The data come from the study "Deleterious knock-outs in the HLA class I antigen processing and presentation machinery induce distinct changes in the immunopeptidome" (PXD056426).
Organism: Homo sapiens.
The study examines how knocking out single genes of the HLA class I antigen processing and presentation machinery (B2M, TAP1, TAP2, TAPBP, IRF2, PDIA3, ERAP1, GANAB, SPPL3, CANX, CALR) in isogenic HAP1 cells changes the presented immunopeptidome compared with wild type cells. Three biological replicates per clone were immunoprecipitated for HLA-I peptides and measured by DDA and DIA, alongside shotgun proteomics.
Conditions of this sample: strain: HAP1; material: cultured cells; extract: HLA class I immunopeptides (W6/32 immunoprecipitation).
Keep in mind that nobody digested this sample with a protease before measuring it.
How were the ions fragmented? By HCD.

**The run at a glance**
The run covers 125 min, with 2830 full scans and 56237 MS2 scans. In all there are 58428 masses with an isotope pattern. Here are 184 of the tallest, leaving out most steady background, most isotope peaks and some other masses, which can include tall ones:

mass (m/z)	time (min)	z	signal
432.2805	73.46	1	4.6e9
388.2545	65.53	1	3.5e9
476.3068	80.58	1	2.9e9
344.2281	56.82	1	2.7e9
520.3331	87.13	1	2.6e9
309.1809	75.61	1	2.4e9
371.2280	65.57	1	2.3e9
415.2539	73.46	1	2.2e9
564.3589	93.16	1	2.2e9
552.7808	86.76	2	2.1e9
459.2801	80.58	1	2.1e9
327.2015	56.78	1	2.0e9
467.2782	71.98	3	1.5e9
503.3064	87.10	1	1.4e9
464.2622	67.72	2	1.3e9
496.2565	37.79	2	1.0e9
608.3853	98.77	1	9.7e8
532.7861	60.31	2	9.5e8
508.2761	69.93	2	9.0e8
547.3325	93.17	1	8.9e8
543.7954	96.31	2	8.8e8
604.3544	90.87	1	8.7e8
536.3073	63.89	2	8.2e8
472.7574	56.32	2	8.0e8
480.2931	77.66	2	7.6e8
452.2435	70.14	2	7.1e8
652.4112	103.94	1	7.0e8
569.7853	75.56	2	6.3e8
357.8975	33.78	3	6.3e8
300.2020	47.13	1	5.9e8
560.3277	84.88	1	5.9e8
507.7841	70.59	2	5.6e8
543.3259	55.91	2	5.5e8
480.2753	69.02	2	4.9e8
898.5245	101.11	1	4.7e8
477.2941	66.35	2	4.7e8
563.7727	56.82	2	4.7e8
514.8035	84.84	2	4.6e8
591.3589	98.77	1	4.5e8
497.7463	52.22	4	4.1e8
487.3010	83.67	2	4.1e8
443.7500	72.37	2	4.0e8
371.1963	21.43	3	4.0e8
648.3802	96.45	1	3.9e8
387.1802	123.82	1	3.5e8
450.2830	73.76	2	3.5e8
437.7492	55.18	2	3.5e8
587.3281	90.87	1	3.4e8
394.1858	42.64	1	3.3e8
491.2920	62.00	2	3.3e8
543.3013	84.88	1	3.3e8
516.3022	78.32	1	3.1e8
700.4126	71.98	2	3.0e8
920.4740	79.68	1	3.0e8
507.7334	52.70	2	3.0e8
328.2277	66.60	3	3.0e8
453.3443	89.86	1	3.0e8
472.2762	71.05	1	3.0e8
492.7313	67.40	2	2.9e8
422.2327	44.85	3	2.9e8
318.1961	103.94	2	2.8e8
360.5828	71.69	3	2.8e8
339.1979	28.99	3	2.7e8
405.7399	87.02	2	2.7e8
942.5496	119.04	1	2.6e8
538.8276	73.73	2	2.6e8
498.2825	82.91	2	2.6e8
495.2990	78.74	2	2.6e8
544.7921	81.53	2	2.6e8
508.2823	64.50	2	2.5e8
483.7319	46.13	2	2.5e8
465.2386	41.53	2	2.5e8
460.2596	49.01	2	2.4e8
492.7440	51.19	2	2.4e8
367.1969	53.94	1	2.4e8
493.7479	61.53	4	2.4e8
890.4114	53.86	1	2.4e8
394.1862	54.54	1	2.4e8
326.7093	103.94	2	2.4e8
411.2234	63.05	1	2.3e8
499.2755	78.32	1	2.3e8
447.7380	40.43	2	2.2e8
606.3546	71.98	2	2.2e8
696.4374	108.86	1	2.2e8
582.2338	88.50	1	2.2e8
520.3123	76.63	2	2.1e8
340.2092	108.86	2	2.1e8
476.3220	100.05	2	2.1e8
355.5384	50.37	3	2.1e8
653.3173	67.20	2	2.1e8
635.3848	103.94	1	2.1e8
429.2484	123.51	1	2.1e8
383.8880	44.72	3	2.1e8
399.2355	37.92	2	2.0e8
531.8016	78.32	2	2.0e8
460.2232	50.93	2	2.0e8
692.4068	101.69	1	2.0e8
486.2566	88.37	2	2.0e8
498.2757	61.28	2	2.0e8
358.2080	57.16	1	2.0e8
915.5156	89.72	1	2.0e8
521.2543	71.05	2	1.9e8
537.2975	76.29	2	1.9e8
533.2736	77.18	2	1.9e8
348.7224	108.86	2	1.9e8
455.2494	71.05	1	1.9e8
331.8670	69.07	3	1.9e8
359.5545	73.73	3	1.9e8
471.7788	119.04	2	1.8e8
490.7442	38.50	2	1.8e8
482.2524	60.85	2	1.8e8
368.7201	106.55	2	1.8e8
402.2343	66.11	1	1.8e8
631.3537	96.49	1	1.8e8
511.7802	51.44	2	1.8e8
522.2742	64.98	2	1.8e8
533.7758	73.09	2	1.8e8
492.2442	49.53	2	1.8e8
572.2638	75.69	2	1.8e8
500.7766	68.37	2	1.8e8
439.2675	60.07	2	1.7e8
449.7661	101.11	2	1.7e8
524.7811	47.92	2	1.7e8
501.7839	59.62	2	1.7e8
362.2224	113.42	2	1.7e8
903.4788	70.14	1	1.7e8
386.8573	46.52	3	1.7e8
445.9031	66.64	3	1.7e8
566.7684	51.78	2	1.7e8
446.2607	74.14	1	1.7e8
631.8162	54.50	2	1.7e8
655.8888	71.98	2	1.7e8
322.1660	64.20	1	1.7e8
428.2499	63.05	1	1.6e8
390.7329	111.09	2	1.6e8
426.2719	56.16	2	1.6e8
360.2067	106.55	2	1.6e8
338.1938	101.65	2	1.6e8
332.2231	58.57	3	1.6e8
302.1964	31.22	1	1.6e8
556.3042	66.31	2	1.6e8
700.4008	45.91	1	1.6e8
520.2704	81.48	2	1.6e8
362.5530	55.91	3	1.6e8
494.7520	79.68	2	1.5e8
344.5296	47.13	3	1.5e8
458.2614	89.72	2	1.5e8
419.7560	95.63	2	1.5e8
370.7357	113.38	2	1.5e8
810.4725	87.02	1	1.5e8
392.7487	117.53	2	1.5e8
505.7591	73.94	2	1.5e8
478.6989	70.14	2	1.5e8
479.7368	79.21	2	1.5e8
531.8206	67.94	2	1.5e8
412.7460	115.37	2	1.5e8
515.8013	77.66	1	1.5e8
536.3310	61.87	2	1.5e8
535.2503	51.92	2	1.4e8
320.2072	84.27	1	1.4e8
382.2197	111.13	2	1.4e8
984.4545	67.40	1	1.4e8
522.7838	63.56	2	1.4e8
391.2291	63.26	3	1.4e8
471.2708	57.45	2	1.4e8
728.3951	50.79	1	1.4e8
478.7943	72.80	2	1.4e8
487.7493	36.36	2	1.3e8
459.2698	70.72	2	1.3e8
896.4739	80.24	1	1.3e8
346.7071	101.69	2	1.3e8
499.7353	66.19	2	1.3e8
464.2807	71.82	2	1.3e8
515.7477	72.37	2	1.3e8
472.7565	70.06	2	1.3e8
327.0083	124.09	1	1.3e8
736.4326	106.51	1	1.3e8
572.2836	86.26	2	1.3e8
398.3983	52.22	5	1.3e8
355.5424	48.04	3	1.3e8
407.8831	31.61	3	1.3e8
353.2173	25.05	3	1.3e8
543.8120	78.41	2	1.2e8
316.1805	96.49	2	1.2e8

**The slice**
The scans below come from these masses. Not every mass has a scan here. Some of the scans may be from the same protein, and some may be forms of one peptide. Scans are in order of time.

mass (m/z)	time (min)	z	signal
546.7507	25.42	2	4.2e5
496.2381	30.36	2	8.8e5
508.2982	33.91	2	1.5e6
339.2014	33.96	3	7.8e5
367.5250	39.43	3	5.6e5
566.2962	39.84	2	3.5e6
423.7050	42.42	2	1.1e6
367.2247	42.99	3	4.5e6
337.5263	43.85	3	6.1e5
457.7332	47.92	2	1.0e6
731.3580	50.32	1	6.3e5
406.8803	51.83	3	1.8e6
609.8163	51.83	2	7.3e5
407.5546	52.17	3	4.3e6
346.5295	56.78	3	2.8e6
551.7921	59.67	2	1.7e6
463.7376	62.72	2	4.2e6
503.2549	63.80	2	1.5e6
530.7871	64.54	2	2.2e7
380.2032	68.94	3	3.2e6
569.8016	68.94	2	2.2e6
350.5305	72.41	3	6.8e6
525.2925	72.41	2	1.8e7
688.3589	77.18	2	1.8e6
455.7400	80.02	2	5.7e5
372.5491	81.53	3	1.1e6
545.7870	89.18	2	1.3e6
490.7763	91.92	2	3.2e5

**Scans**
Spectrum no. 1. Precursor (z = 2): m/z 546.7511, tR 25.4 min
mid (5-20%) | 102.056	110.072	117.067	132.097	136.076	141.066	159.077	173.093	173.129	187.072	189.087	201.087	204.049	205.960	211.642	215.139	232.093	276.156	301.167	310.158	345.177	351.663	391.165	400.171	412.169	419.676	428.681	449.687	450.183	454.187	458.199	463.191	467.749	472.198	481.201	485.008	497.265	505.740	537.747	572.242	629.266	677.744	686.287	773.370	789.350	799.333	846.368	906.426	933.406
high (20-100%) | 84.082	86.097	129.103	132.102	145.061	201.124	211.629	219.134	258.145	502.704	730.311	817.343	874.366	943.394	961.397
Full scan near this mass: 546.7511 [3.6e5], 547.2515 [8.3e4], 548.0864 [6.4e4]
Annotated peaks:
86.097,imm L/I
102.056,imm E
117.067,int. SG-CO
132.102,y1
145.061,int. SG
159.077,a2
187.072,b2
189.087,int. TS
201.124,y2-H2O
219.134,y2
232.093,int. SGS
258.145,y3-H2O
276.156,y3
345.177,y4-H2O
400.171,b9-H2O(2+)
428.681,b10-H2O(2+)
458.199,b4
472.198,b11-H2O(2+)
481.201,b11(2+)
537.747,parent-H2O(2+)
572.242,b6
629.266,b7
730.311,b8
789.350,a9
799.333,b9-H2O
817.343,b9
846.368,a10
874.366,b10
906.426,y10
933.406,a11
943.394,b11-H2O
961.397,b11
Best match: GEDRGGGTSGSL
P(correct): 0.99
Lower-ranked matches: none in contention
Protein: Nipped-B-like protein (NIPBL, Q6KC79)

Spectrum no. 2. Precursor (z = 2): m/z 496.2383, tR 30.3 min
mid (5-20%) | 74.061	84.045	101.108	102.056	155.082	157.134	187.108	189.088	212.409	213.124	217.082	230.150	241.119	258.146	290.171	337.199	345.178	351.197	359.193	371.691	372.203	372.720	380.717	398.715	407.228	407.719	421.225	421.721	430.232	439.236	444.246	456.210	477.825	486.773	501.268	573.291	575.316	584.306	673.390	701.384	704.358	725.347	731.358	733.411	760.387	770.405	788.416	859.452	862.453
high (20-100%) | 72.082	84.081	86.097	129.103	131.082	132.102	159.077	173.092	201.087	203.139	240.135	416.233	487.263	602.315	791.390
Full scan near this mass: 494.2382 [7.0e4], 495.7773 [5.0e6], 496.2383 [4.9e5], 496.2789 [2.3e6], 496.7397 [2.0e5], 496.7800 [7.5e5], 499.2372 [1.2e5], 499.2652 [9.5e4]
Annotated peaks: none
Best match: not identified
Seems to contain ions of: KETKDVSAL (2+, m/z 495.78): y1 132.102, y2 203.139, b2 258.146, y3 290.171, b3 359.193, b5 602.315, b6 701.384, y7 733.411, b7 788.416, b8 859.452, y8 862.453

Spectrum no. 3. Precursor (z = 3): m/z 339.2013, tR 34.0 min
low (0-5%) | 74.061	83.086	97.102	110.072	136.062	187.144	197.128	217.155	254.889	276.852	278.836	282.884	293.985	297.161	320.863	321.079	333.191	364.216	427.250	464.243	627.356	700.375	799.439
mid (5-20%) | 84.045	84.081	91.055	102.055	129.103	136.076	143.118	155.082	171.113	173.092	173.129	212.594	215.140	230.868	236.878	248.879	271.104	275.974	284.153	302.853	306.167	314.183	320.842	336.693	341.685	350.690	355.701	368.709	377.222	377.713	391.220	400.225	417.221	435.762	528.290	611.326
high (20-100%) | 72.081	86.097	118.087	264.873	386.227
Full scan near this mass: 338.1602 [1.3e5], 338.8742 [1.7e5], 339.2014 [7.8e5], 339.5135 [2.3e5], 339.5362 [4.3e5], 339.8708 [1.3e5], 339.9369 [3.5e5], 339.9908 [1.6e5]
Annotated peaks:
72.081,imm V
74.061,imm T
84.045,imm E-H2O
84.081,imm K-NH3
102.055,imm E
118.087,y1
217.155,y2
306.167,b5-H2O(2+)
341.685,b6-H2O(2+)
350.690,b6(2+)
391.220,b7-H2O(2+)
400.225,b7(2+)
528.290,b4
611.326,b5-H2O
700.375,b6
799.439,b7
Best match: RENKTAVVV
P(correct): 0.95
Lower-ranked matches: none in contention
Protein: Large ribosomal subunit protein eL18 (RPL18, Q07020)

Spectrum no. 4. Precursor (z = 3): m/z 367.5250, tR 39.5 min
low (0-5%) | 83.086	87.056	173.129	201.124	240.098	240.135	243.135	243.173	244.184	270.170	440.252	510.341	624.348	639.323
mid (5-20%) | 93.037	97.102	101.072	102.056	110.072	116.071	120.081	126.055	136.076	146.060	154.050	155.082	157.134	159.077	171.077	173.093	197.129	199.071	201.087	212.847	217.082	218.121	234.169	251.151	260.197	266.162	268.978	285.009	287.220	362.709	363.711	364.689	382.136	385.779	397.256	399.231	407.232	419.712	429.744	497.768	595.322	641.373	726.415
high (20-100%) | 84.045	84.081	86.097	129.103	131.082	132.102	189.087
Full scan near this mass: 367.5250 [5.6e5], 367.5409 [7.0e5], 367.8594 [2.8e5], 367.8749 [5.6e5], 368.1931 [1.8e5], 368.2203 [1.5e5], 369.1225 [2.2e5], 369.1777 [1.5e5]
Annotated peaks:
84.045,imm E-H2O
84.081,imm K-NH3
86.097,imm L/I
102.056,imm E
110.072,imm H
132.102,y1
189.087,a2
199.071,b2-H2O
217.082,b2
243.173,y2-NH3
260.197,y2
363.711,y6(2+)
397.256,y3
399.231,y7(2+)
510.341,y4
726.415,y6
Best match: SESASELHKL
P(correct): 0.99
Lower-ranked matches: none in contention
Protein: Chromodomain-helicase-DNA-binding protein 1-like (CHD1L, Q86WJ1)

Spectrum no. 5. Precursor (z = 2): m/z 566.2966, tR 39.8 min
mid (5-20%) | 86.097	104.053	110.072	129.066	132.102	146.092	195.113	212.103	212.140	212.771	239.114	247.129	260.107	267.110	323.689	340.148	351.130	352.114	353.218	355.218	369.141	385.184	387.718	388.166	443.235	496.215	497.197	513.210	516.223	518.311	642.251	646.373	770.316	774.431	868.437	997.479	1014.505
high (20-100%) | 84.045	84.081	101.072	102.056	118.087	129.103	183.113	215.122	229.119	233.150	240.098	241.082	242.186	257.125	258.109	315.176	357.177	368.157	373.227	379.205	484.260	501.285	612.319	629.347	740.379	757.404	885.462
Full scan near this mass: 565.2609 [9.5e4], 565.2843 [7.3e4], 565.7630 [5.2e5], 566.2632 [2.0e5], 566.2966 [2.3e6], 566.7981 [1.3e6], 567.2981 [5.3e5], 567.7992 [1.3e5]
Annotated peaks:
84.045,imm E-H2O
84.081,imm K-NH3
86.097,imm L/I
101.072,imm Q
102.056,imm E
104.053,imm M
118.087,y1
229.119,y2-H2O
240.098,int. QE-H2O
242.186,b2
247.129,y2
257.125,int. QQ
258.109,int. QE
260.107,int. MQ
315.176,b5(2+)
355.218,b3-H2O
357.177,y3-H2O
373.227,b3
379.205,b6(2+)
385.184,int. QQQ
388.166,int. MQQ
443.235,b7(2+)
484.260,b4-NH3
501.285,b4
516.223,int. MQQQ
612.319,b5-NH3
629.347,b5
740.379,b6-NH3
757.404,b6
868.437,b7-NH3
885.462,b7
997.479,b8-NH3
1014.505,b8
Best match: KLMQQQQEV
P(correct): 0.99
Lower-ranked matches: none in contention
Protein: Transcription intermediary factor 1-alpha (TRIM24, O15164)

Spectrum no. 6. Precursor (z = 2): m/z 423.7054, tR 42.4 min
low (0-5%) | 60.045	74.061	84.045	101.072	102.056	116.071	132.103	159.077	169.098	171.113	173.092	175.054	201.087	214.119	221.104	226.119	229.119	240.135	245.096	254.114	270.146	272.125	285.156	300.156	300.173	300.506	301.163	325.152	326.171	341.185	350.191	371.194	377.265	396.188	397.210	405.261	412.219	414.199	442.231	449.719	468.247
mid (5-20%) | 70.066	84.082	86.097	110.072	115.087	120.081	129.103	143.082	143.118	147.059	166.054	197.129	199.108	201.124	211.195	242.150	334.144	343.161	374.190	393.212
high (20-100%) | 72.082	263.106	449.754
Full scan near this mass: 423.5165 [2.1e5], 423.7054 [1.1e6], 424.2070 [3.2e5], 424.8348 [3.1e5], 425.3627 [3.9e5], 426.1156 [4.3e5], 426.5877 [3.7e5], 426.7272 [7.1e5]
Annotated peaks:
70.066,imm P
72.082,imm V
84.045,imm E-H2O
102.056,imm E
115.087,a2
143.082,b2
143.118,int. AV-CO
166.054,y1
169.098,int. AP
171.113,int. AV
173.092,int. EA-CO
199.108,y2-CH4SO
201.087,int. EA
201.124,int. VE-CO
214.119,int. AAA
229.119,int. VE
240.135,int. AAP
242.150,b3
245.096,y2-H2O
254.114,int. EAA-H2O
263.106,y2
270.146,y3-CH4SO
272.125,int. EAA
300.156,int. AVE
334.144,y3
341.185,y4-CH4SO
343.161,int. EAAA
371.194,b4
412.219,y5-CH4SO
442.231,b5
Best match: AAVEAAAPM(+15.99)
P(correct): 0.99
Lower-ranked matches: none in contention
Protein: MMS19 nucleotide excision repair protein homolog (MMS19, Q96T76)

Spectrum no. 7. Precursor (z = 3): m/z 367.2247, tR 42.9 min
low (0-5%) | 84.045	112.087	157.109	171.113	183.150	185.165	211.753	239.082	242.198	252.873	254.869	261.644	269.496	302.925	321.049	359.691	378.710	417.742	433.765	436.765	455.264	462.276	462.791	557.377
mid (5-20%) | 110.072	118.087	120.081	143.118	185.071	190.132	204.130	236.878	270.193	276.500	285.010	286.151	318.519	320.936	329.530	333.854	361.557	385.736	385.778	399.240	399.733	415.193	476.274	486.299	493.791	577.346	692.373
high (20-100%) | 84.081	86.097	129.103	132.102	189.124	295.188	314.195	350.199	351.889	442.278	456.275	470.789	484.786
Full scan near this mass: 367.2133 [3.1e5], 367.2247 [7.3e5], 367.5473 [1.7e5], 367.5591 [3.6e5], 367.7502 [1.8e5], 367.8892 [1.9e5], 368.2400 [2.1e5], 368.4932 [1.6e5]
Annotated peaks:
84.045,imm E-H2O
84.081,imm K-NH3
86.097,imm L/I
112.087,imm R-NH3
132.102,y1
171.113,y2-H2O
189.124,y2
286.151,b2
350.199,b5(2+)
399.733,b6(2+)
415.193,b3
456.275,b7(2+)
476.274,b8-NH3(2+)
484.786,b8(2+)
557.377,y5
Best match: REEKRVLGL
P(correct): 0.99
Lower-ranked matches: none in contention
Protein: Small nuclear ribonucleoprotein-associated proteins B and B' (SNRPB, P14678) (or a close relative)

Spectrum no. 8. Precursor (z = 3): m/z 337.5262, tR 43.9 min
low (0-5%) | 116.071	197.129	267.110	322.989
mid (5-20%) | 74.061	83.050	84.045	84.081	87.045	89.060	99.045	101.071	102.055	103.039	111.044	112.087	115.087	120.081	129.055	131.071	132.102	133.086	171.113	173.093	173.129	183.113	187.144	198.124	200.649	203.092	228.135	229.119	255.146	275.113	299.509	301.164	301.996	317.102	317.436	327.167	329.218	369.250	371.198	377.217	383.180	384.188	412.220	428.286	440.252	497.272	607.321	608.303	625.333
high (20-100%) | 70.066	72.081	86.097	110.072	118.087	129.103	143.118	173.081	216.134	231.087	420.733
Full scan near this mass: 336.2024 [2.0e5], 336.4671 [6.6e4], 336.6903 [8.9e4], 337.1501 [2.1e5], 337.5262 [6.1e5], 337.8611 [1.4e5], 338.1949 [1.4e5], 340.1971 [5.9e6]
Annotated peaks:
72.081,imm V
84.045,imm E-H2O
84.081,imm K-NH3
86.097,imm L/I
101.071,imm Q
102.055,imm E
110.072,imm H
118.087,y1
143.118,a2
171.113,b2
198.124,int. SK-H2O
216.134,int. SK
255.146,y2
267.110,int. EH
329.218,int. LSK
377.217,y6(2+)
384.188,y3
412.220,y7-NH3(2+)
420.733,y7(2+)
497.272,y4
607.321,y5-H2O
608.303,y5-NH3
625.333,y5
Best match: GLSKQLEHV
P(correct): 0.99
Lower-ranked matches: none in contention
Protein: Transcription intermediary factor 1-alpha (TRIM24, O15164)

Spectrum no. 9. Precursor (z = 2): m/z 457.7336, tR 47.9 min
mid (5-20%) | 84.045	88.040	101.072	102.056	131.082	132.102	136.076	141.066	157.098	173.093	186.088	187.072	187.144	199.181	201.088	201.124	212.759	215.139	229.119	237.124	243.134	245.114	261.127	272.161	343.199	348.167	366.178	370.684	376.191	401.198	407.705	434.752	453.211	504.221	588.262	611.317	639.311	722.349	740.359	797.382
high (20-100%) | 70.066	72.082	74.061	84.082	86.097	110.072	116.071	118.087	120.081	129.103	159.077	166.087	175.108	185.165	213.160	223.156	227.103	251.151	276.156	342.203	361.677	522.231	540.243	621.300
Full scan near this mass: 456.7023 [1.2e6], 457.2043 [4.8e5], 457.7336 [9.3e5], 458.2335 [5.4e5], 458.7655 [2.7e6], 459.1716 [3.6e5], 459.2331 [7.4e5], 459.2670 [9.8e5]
Annotated peaks:
72.082,imm V
74.061,imm T
86.097,imm L/I
88.040,imm D
110.072,imm H
118.087,y1
131.082,int. TG-CO
141.066,int. TG-H2O
157.098,y2-H2O
159.077,int. TG
175.108,y2
201.124,int. VT
223.156,a2
229.119,int. ID
251.151,b2
276.156,y3
348.167,b3-H2O
361.677,b7-H2O(2+)
366.178,b3
370.684,b7(2+)
453.211,b4
522.231,b5-H2O
540.243,b5
611.317,a6
621.300,b6-H2O
639.311,b6
722.349,b7-H2O
740.359,b7
797.382,b8
Best match: HIDSSVTGV
P(correct): 0.99
Lower-ranked matches: none in contention
Protein: NEDD4-binding protein 1 (N4BP1, O75113)

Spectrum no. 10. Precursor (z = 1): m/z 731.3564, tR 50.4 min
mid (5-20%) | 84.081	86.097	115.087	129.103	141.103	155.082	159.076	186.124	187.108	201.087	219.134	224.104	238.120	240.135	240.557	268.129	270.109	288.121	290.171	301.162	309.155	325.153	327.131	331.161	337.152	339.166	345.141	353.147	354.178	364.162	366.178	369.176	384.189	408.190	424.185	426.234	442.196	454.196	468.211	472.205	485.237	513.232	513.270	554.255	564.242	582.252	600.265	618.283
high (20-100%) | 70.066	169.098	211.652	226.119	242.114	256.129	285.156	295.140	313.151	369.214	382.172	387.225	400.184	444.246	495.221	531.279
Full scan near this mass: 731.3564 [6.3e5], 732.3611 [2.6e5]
Annotated peaks:
70.066,imm P
86.097,imm L/I
201.087,b2
219.134,y2
224.104,int. SGP-H2O
226.119,int. GPA
238.120,int. PAS-H2O
242.114,int. SGP
256.129,int. PAS
288.121,b3
290.171,y3
313.151,int. SGPA
327.131,b4-H2O
345.141,b4
369.214,y4-H2O
387.225,y4
424.185,b5-H2O
426.234,y5-H2O
442.196,b5
444.246,y5
485.237,a6
495.221,b6-H2O
513.232,b6
513.270,y6-H2O
531.279,y6
582.252,b7-H2O
600.265,b7
Best match: AESGPASL
P(correct): 0.99
Lower-ranked matches: none in contention
Protein: Sterol regulatory element-binding protein 1 (SREBF1, P36956)

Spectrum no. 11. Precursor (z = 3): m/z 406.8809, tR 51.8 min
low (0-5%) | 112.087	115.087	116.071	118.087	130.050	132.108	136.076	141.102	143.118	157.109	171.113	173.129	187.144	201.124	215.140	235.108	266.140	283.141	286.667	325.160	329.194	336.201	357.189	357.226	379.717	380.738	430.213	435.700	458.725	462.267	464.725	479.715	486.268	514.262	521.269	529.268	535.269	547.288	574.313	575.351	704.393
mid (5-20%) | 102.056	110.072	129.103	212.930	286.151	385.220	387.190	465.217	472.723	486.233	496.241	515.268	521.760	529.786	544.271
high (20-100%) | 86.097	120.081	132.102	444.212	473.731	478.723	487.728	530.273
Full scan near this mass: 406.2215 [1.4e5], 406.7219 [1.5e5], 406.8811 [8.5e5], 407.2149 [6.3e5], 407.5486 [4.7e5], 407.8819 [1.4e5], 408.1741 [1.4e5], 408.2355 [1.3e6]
Annotated peaks:
86.097,imm L/I
102.056,imm E
112.087,imm R-NH3
132.102,y1
173.129,int. SI-CO
201.124,int. SI
235.108,b4-NH3(2+)
286.151,b2
329.194,a3
357.189,b3
387.190,b6(2+)
435.700,b7-NH3(2+)
444.212,b7(2+)
478.723,b8-H2O(2+)
486.233,b4
487.728,b8(2+)
535.269,b9-H2O(2+)
544.271,b9(2+)
Best match: REAEMRNSIL
P(correct): 0.99
Lower-ranked matches: none in contention
Protein: Programmed cell death protein 5 (PDCD5, O14737)

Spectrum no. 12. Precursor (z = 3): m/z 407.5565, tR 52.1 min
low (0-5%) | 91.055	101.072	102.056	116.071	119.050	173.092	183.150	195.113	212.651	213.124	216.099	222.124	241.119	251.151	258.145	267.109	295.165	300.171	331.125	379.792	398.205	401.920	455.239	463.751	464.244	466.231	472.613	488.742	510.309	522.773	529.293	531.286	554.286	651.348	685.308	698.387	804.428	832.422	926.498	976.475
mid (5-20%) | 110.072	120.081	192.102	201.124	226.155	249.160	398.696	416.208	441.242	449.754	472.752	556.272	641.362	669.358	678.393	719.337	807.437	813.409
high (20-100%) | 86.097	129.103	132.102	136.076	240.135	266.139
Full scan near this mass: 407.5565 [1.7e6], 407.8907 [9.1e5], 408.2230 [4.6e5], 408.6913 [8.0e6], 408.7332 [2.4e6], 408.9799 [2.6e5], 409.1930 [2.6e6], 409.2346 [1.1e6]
Annotated peaks:
86.097,imm L/I
101.072,imm Q
102.056,imm E
132.102,y1
136.076,imm Y
216.099,int. SQ
226.155,int. PK
240.135,b2-H2O
241.119,b2-NH3
258.145,b2
295.165,y2
331.125,int. SQD
398.205,b7-H2O(2+)
398.696,b7-NH3(2+)
441.242,int. PKSQ
455.239,b8-NH3(2+)
463.751,b8(2+)
556.272,int. PKSQD
669.358,int. PKSQDI
698.387,b6
813.409,b7
926.498,b8
Best match: KEPKSQDIYL
P(correct): 0.99
Lower-ranked matches: none in contention
Protein: Large ribosomal subunit protein eL18 (RPL18, Q07020)

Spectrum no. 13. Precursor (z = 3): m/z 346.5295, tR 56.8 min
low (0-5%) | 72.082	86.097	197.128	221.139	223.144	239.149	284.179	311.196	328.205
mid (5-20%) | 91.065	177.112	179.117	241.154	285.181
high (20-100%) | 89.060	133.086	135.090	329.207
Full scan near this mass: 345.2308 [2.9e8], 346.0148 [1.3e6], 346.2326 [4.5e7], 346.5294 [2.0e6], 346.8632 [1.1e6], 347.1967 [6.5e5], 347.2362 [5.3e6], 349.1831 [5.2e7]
Annotated peaks:
72.082,imm V
86.097,imm L/I
Best match: VLDELGRHV
P(correct): 0.60
Lower-ranked matches: none in contention
Protein: Cathepsin F (CTSF, Q9UBX1), if the peptide is right

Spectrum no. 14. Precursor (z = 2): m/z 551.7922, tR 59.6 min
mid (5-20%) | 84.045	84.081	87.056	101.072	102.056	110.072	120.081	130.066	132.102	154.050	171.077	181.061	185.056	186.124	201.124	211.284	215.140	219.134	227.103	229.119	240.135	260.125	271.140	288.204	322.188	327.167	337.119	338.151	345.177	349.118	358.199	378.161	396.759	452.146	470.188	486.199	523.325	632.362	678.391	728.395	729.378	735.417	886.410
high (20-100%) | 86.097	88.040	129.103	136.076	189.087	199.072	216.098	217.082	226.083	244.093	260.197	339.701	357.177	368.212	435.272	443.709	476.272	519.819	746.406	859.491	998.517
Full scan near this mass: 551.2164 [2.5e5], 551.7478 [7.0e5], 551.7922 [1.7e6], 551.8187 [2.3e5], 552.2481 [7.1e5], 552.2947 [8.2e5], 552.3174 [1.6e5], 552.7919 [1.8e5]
Annotated peaks:
84.045,imm E-H2O
84.081,imm K-NH3
86.097,imm L/I
87.056,a1
102.056,imm E
132.102,y1
216.098,a2
226.083,b2-H2O
244.093,b2
260.197,y2
271.140,int. NGV
327.167,int. SEK-H2O
345.177,int. SEK
357.177,b3
476.272,y4
632.362,y6
728.395,y7-H2O
729.378,y7-NH3
746.406,y7
859.491,y8
Best match: NEINGVSEKL
P(correct): 0.99
Lower-ranked matches: none in contention
Protein: Eukaryotic translation initiation factor 4 gamma 3 (EIF4G3, O43432)

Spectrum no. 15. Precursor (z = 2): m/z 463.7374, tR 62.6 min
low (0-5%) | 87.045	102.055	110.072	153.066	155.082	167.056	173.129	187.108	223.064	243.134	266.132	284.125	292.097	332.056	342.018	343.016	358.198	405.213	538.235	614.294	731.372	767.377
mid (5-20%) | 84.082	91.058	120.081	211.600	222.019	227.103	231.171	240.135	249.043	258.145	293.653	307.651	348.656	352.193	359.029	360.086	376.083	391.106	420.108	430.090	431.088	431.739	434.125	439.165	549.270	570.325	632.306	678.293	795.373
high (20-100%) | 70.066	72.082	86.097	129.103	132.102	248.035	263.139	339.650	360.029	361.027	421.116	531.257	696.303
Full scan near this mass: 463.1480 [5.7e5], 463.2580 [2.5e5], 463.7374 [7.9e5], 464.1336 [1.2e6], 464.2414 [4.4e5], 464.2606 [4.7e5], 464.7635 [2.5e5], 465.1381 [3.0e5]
Annotated peaks:
72.082,imm V
84.082,imm K-NH3
86.097,imm L/I
102.055,imm E
120.081,imm F
132.102,y1
231.171,y2
240.135,b2-H2O
258.145,b2
266.132,b5-H2O(2+)
292.097,int. GSM(+15.99)
339.650,b6-H2O(2+)
348.656,b6(2+)
405.213,b3
431.739,parent-CH4SO(2+)
439.165,int. FGSM(+15.99)
531.257,b5-H2O
549.270,b5
632.306,b6-CH4SO
678.293,b6-H2O
696.303,b6
731.372,b7-CH4SO
767.377,a7
795.373,b7
Best match: KEFGSM(+15.99)VL
P(correct): 0.98
Lower-ranked matches: none in contention
Protein: Replication factor C subunit 5 (RFC5, P40937)

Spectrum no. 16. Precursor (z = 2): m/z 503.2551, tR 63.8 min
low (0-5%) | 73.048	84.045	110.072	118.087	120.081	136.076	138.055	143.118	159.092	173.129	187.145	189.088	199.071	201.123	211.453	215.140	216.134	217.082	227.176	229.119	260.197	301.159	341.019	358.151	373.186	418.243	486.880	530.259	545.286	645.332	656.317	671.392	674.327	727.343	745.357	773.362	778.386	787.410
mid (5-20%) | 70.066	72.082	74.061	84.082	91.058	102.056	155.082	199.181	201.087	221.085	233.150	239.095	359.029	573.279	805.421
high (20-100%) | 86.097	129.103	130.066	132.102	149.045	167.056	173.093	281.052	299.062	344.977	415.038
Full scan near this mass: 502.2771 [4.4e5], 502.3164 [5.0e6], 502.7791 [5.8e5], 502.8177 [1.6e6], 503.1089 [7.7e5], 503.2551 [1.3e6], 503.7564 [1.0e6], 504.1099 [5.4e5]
Annotated peaks:
74.061,imm T
84.045,imm E-H2O
84.082,imm K-NH3
86.097,imm L/I
102.056,imm E
132.102,y1
159.092,imm W
173.093,a2
201.087,b2
215.140,y2-H2O
233.150,y2
358.151,int. NGW
530.259,b5
773.362,b7
787.410,y7-H2O
805.421,y7
Best match: AESKNGWTL
P(correct): 0.95
Lower-ranked matches: none in contention
Protein: Oxysterol-binding protein 1 (OSBP, P22059)

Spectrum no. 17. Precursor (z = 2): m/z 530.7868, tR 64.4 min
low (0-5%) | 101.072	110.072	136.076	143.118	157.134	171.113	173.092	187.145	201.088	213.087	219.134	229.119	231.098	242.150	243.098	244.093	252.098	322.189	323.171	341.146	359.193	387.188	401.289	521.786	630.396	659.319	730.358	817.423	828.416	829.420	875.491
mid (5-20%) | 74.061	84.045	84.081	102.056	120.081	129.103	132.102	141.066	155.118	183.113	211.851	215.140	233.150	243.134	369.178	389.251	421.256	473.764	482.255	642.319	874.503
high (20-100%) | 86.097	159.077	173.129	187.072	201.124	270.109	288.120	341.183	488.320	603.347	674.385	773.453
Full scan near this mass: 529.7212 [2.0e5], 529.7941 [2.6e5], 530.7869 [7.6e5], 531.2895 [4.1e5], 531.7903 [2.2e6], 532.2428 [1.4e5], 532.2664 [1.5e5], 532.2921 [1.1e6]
Annotated peaks:
74.061,imm T
84.045,imm E-H2O
86.097,imm L/I
102.056,imm E
132.102,y1
143.118,int. VA-CO
159.077,a2
171.113,int. VA
173.129,int. TV-CO
183.113,int. TV-H2O
187.072,b2
201.124,int. TV
213.087,int. ET-H2O
215.140,y2-H2O
231.098,int. ET
233.150,y2
270.109,b3-H2O
288.120,b3
359.193,a4
369.178,b4-H2O
387.188,b4
389.251,y3
488.320,y4
521.786,parent-H2O(2+)
603.347,y5
674.385,y6
773.453,y7
828.416,b8
874.503,y8
Best match: GETVADVRTL
P(correct): 0.99
Lower-ranked matches: none in contention
Protein: DNA mismatch repair protein Mlh1 (MLH1, P40692)

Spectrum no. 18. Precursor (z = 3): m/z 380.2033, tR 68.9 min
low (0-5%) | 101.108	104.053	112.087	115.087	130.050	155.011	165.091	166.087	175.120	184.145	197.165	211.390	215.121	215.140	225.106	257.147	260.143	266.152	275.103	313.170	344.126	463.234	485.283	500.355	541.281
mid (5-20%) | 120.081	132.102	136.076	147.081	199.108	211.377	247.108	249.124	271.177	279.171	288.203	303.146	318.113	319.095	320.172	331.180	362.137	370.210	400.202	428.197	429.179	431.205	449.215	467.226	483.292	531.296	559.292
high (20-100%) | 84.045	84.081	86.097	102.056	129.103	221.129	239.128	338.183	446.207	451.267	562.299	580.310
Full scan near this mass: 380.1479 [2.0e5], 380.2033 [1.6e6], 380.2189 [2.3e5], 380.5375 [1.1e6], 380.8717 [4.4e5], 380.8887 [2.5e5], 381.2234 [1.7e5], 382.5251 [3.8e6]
Annotated peaks:
84.045,imm E-H2O
84.081,imm K-NH3
86.097,imm L/I
101.108,a1
102.056,imm E
104.053,imm M
112.087,imm R-NH3
132.102,y1
136.076,imm Y
260.143,b2
271.177,y2-NH3
288.203,y2
313.170,b3-H2O
318.113,int. MAD
320.172,int. YR
331.180,b3
428.197,b4-H2O
429.179,b4-NH3
431.205,int. EYR-H2O
446.207,b4
449.215,int. EYR
451.267,y3
531.296,a5
541.281,b5-H2O
559.292,b5
562.299,y4-H2O
580.310,y4
Best match: KMADIEYRL
P(correct): 0.99
Lower-ranked matches: none in contention
Protein: Replication factor C subunit 5 (RFC5, P40937)

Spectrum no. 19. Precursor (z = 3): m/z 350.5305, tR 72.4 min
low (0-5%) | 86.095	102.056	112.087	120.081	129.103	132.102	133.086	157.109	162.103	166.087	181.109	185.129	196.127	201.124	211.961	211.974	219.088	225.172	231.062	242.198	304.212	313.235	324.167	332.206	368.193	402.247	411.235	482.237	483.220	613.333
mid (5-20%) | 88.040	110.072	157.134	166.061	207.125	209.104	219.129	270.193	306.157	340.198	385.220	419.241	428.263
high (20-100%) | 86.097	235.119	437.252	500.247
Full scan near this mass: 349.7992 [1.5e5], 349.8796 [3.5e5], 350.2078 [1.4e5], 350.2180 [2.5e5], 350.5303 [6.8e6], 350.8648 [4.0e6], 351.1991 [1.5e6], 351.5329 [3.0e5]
Annotated peaks:
86.097,imm L/I
88.040,imm D
110.072,imm H
112.087,imm R-NH3
132.102,y1
181.109,int. HA-CO
185.129,y2-H2O
207.125,int. PH-CO
209.104,int. HA
219.129,y4(2+)
231.062,int. DD
235.119,int. PH
242.198,a2
270.193,b2
306.157,int. PHA
340.198,y3
368.193,b3-NH3
385.220,b3
419.241,y4-H2O
437.252,y4
482.237,b4-H2O
483.220,b4-NH3
500.247,b4
613.333,b5
Best match: RLDDLPHAL
P(correct): 0.99
Lower-ranked matches: none in contention
Protein: Hemoglobin subunit theta-1 (HBQ1, P09105) (or a close relative)

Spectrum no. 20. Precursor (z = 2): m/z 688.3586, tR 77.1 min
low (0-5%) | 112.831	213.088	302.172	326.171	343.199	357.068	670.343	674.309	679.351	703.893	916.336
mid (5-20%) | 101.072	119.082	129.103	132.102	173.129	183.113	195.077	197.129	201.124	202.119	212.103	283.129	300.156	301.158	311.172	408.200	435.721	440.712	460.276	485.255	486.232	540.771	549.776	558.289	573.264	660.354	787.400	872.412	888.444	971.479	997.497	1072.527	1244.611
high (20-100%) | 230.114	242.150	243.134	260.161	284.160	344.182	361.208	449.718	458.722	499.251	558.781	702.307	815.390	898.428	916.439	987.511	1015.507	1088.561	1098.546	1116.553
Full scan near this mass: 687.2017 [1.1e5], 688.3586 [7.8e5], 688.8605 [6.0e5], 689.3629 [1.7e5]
Annotated peaks:
101.072,imm Q
132.102,y1
173.129,int. TV-CO
183.113,int. TV-H2O
201.124,int. TV
202.119,int. TQ-CO
212.103,int. TQ-H2O
230.114,int. TQ
242.150,y2-H2O
243.134,y2-NH3
260.161,y2
284.160,int. TVT-H2O
302.172,int. TVT
343.199,y3-H2O
344.182,y3-NH3
361.208,y3
408.200,b7(2+)
449.718,b8-H2O(2+)
458.722,b8(2+)
460.276,y4
486.232,b4
499.251,b9-H2O(2+)
549.776,b10-H2O(2+)
558.781,b10(2+)
573.264,b5
674.309,a6
679.351,parent-H2O(2+)
702.307,b6
787.400,a7
815.390,b7
888.444,a8
898.428,b8-H2O
916.439,b8
987.511,a9
997.497,b9-H2O
1015.507,b9
1088.561,a10
1098.546,b10-H2O
1116.553,b10
1244.611,b11
Best match: REAESELTVTQL
P(correct): 0.99
Lower-ranked matches: none in contention
Protein: Kanadaptin (SLC4A1AP, Q9BWU0)

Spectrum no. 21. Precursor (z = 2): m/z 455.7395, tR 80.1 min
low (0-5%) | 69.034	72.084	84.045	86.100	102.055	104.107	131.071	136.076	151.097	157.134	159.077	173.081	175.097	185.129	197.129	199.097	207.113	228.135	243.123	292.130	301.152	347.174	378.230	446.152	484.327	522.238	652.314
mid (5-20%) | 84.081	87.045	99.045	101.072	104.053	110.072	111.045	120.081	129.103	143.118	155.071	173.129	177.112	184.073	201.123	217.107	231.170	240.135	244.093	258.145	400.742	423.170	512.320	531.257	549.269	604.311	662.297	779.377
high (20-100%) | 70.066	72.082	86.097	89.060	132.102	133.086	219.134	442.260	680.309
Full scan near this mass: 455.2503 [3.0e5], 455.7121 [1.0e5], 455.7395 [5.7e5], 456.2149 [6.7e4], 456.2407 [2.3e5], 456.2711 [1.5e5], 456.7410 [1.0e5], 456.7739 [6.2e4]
Compared with scan 15, this peptide measures about 16.00 Da lighter. Shared peaks include scan 15's b2, b5, y1 and y2. Shifted by that mass: scan 15's b6 to 680.309, b7 to 779.377.
Annotated peaks:
72.082,imm V
84.045,imm E-H2O
84.081,imm K-NH3
86.097,imm L/I
102.055,imm E
104.053,imm M
120.081,imm F
132.102,y1
231.170,y2
240.135,b2-H2O
258.145,b2
292.130,int. FGS
423.170,int. FGSM
531.257,b5-H2O
549.269,b5
652.314,a6
662.297,b6-H2O
680.309,b6
779.377,b7
Best match: KEFGSMVL
P(correct): 0.90
Lower-ranked matches: none in contention
Protein: Replication factor C subunit 5 (RFC5, P40937)

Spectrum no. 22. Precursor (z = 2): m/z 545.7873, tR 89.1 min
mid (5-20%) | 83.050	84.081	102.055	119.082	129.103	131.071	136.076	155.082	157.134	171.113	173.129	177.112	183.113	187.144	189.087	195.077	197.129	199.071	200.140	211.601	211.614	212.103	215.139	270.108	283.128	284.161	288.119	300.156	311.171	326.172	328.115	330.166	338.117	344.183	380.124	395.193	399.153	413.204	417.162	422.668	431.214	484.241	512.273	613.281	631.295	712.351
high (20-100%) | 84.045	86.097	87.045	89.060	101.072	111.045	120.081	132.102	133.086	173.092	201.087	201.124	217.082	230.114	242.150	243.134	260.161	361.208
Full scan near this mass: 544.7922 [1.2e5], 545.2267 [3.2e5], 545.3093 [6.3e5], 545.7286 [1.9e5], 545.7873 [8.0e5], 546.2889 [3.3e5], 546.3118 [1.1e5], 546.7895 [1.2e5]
Compared with scan 20, the neutral mass is about 285.14 Da lighter. Shared peaks include scan 20's y1, y2 and y3. Moved by the same mass: scan 20's b4 to 201.087 (b2 here), b5 to 288.119 (b3 here), b6 to 417.162 (b4 here), b8 to 631.295 (b6 here).
Annotated peaks:
84.045,imm E-H2O
86.097,imm L/I
101.072,imm Q
102.055,imm E
132.102,y1
173.092,a2
201.087,b2
242.150,y2-H2O
243.134,y2-NH3
260.161,y2
270.108,b3-H2O
288.119,b3
330.166,int. SEL
344.183,y3-NH3
361.208,y3
399.153,b4-H2O
417.162,b4
431.214,int. SELT
613.281,b6-H2O
631.295,b6
712.351,b7-H2O
Best match: AESELTVTQL
P(correct): 0.99
Lower-ranked matches: none in contention
Protein: Kanadaptin (SLC4A1AP, Q9BWU0)

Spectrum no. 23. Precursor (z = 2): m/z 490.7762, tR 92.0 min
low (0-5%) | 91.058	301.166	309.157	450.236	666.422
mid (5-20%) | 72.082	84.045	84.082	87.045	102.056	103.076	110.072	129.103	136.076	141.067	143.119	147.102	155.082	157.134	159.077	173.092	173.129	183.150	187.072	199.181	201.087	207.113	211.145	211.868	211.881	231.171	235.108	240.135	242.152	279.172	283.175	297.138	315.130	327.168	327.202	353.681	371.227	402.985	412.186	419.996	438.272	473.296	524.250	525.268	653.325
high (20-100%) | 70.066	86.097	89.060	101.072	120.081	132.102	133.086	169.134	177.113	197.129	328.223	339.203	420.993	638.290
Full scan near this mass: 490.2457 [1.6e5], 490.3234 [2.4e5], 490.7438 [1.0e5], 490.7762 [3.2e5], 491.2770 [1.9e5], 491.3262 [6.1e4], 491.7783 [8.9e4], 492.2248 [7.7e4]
Annotated peaks:
70.066,imm P
72.082,imm V
84.045,imm E-H2O
86.097,imm L/I
101.072,imm Q
102.056,imm E
132.102,y1
159.077,a2
187.072,b2
231.171,y2
315.130,b3
328.223,y3
339.203,int. QPL
412.186,b4
438.272,y4-H2O
525.268,b5
653.325,b6
666.422,y6
Best match: GEQPLQPVL
P(correct): 0.99
Lower-ranked matches: none in contention
Protein: H/ACA ribonucleoprotein complex non-core subunit NAF1 (NAF1, Q96HR8)

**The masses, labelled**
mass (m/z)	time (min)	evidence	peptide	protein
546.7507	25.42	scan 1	GEDRGGGTSGSL	NIPBL
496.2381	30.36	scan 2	not assigned	-
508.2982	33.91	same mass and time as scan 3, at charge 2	RENKTAVVV	RPL18
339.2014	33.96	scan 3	RENKTAVVV	RPL18
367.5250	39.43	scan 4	SESASELHKL	CHD1L
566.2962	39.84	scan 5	KLMQQQQEV	TRIM24
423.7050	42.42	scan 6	AAVEAAAPM(+15.99)	MMS19
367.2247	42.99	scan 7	REEKRVLGL	SNRPB (or a close relative)
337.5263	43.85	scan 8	GLSKQLEHV	TRIM24
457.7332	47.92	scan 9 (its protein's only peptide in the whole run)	HIDSSVTGV	N4BP1 (rests on one peptide)
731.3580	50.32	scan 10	AESGPASL	SREBF1
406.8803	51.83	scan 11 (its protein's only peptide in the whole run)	REAEMRNSIL	PDCD5 (rests on one peptide)
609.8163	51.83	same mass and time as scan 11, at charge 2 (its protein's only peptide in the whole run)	REAEMRNSIL	PDCD5 (rests on one peptide)
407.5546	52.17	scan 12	KEPKSQDIYL	RPL18
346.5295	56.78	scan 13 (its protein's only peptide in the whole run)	VLDELGRHV (uncertain)	CTSF, if the peptide is right (rests on one peptide)
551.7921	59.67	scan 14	NEINGVSEKL	EIF4G3
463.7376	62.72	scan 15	KEFGSM(+15.99)VL	RFC5
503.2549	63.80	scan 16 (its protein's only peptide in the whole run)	AESKNGWTL	OSBP (rests on one peptide)
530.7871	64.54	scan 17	GETVADVRTL	MLH1
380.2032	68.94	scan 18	KMADIEYRL	RFC5
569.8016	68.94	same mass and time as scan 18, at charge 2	KMADIEYRL	RFC5
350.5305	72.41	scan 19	RLDDLPHAL	HBQ1 (or a close relative)
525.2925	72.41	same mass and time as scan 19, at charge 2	RLDDLPHAL	HBQ1 (or a close relative)
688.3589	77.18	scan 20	REAESELTVTQL	SLC4A1AP
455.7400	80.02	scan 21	KEFGSMVL	RFC5
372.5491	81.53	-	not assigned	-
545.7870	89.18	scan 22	AESELTVTQL	SLC4A1AP
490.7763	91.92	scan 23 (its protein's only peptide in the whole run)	GEQPLQPVL	NAF1 (rests on one peptide)

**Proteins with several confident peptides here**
- Scans 3 and 12: 2 peptides of Large ribosomal subunit protein eL18 (RPL18, Q07020). These scans cover residues 16-25 and 75-83 of its 188 residues.
- Scans 5 and 8: 2 peptides of Transcription intermediary factor 1-alpha (TRIM24, O15164). These scans cover residues 341-349 and 351-359 of its 1050 residues.
- Scans 15, 18 and 21: 2 peptides of Replication factor C subunit 5 (RFC5, P40937). These scans cover residues 81-88 and 304-312 of its 340 residues.
- Scans 20 and 22: 2 peptides of Kanadaptin (SLC4A1AP, Q9BWU0). These scans cover residues 227-238 of its 742 residues.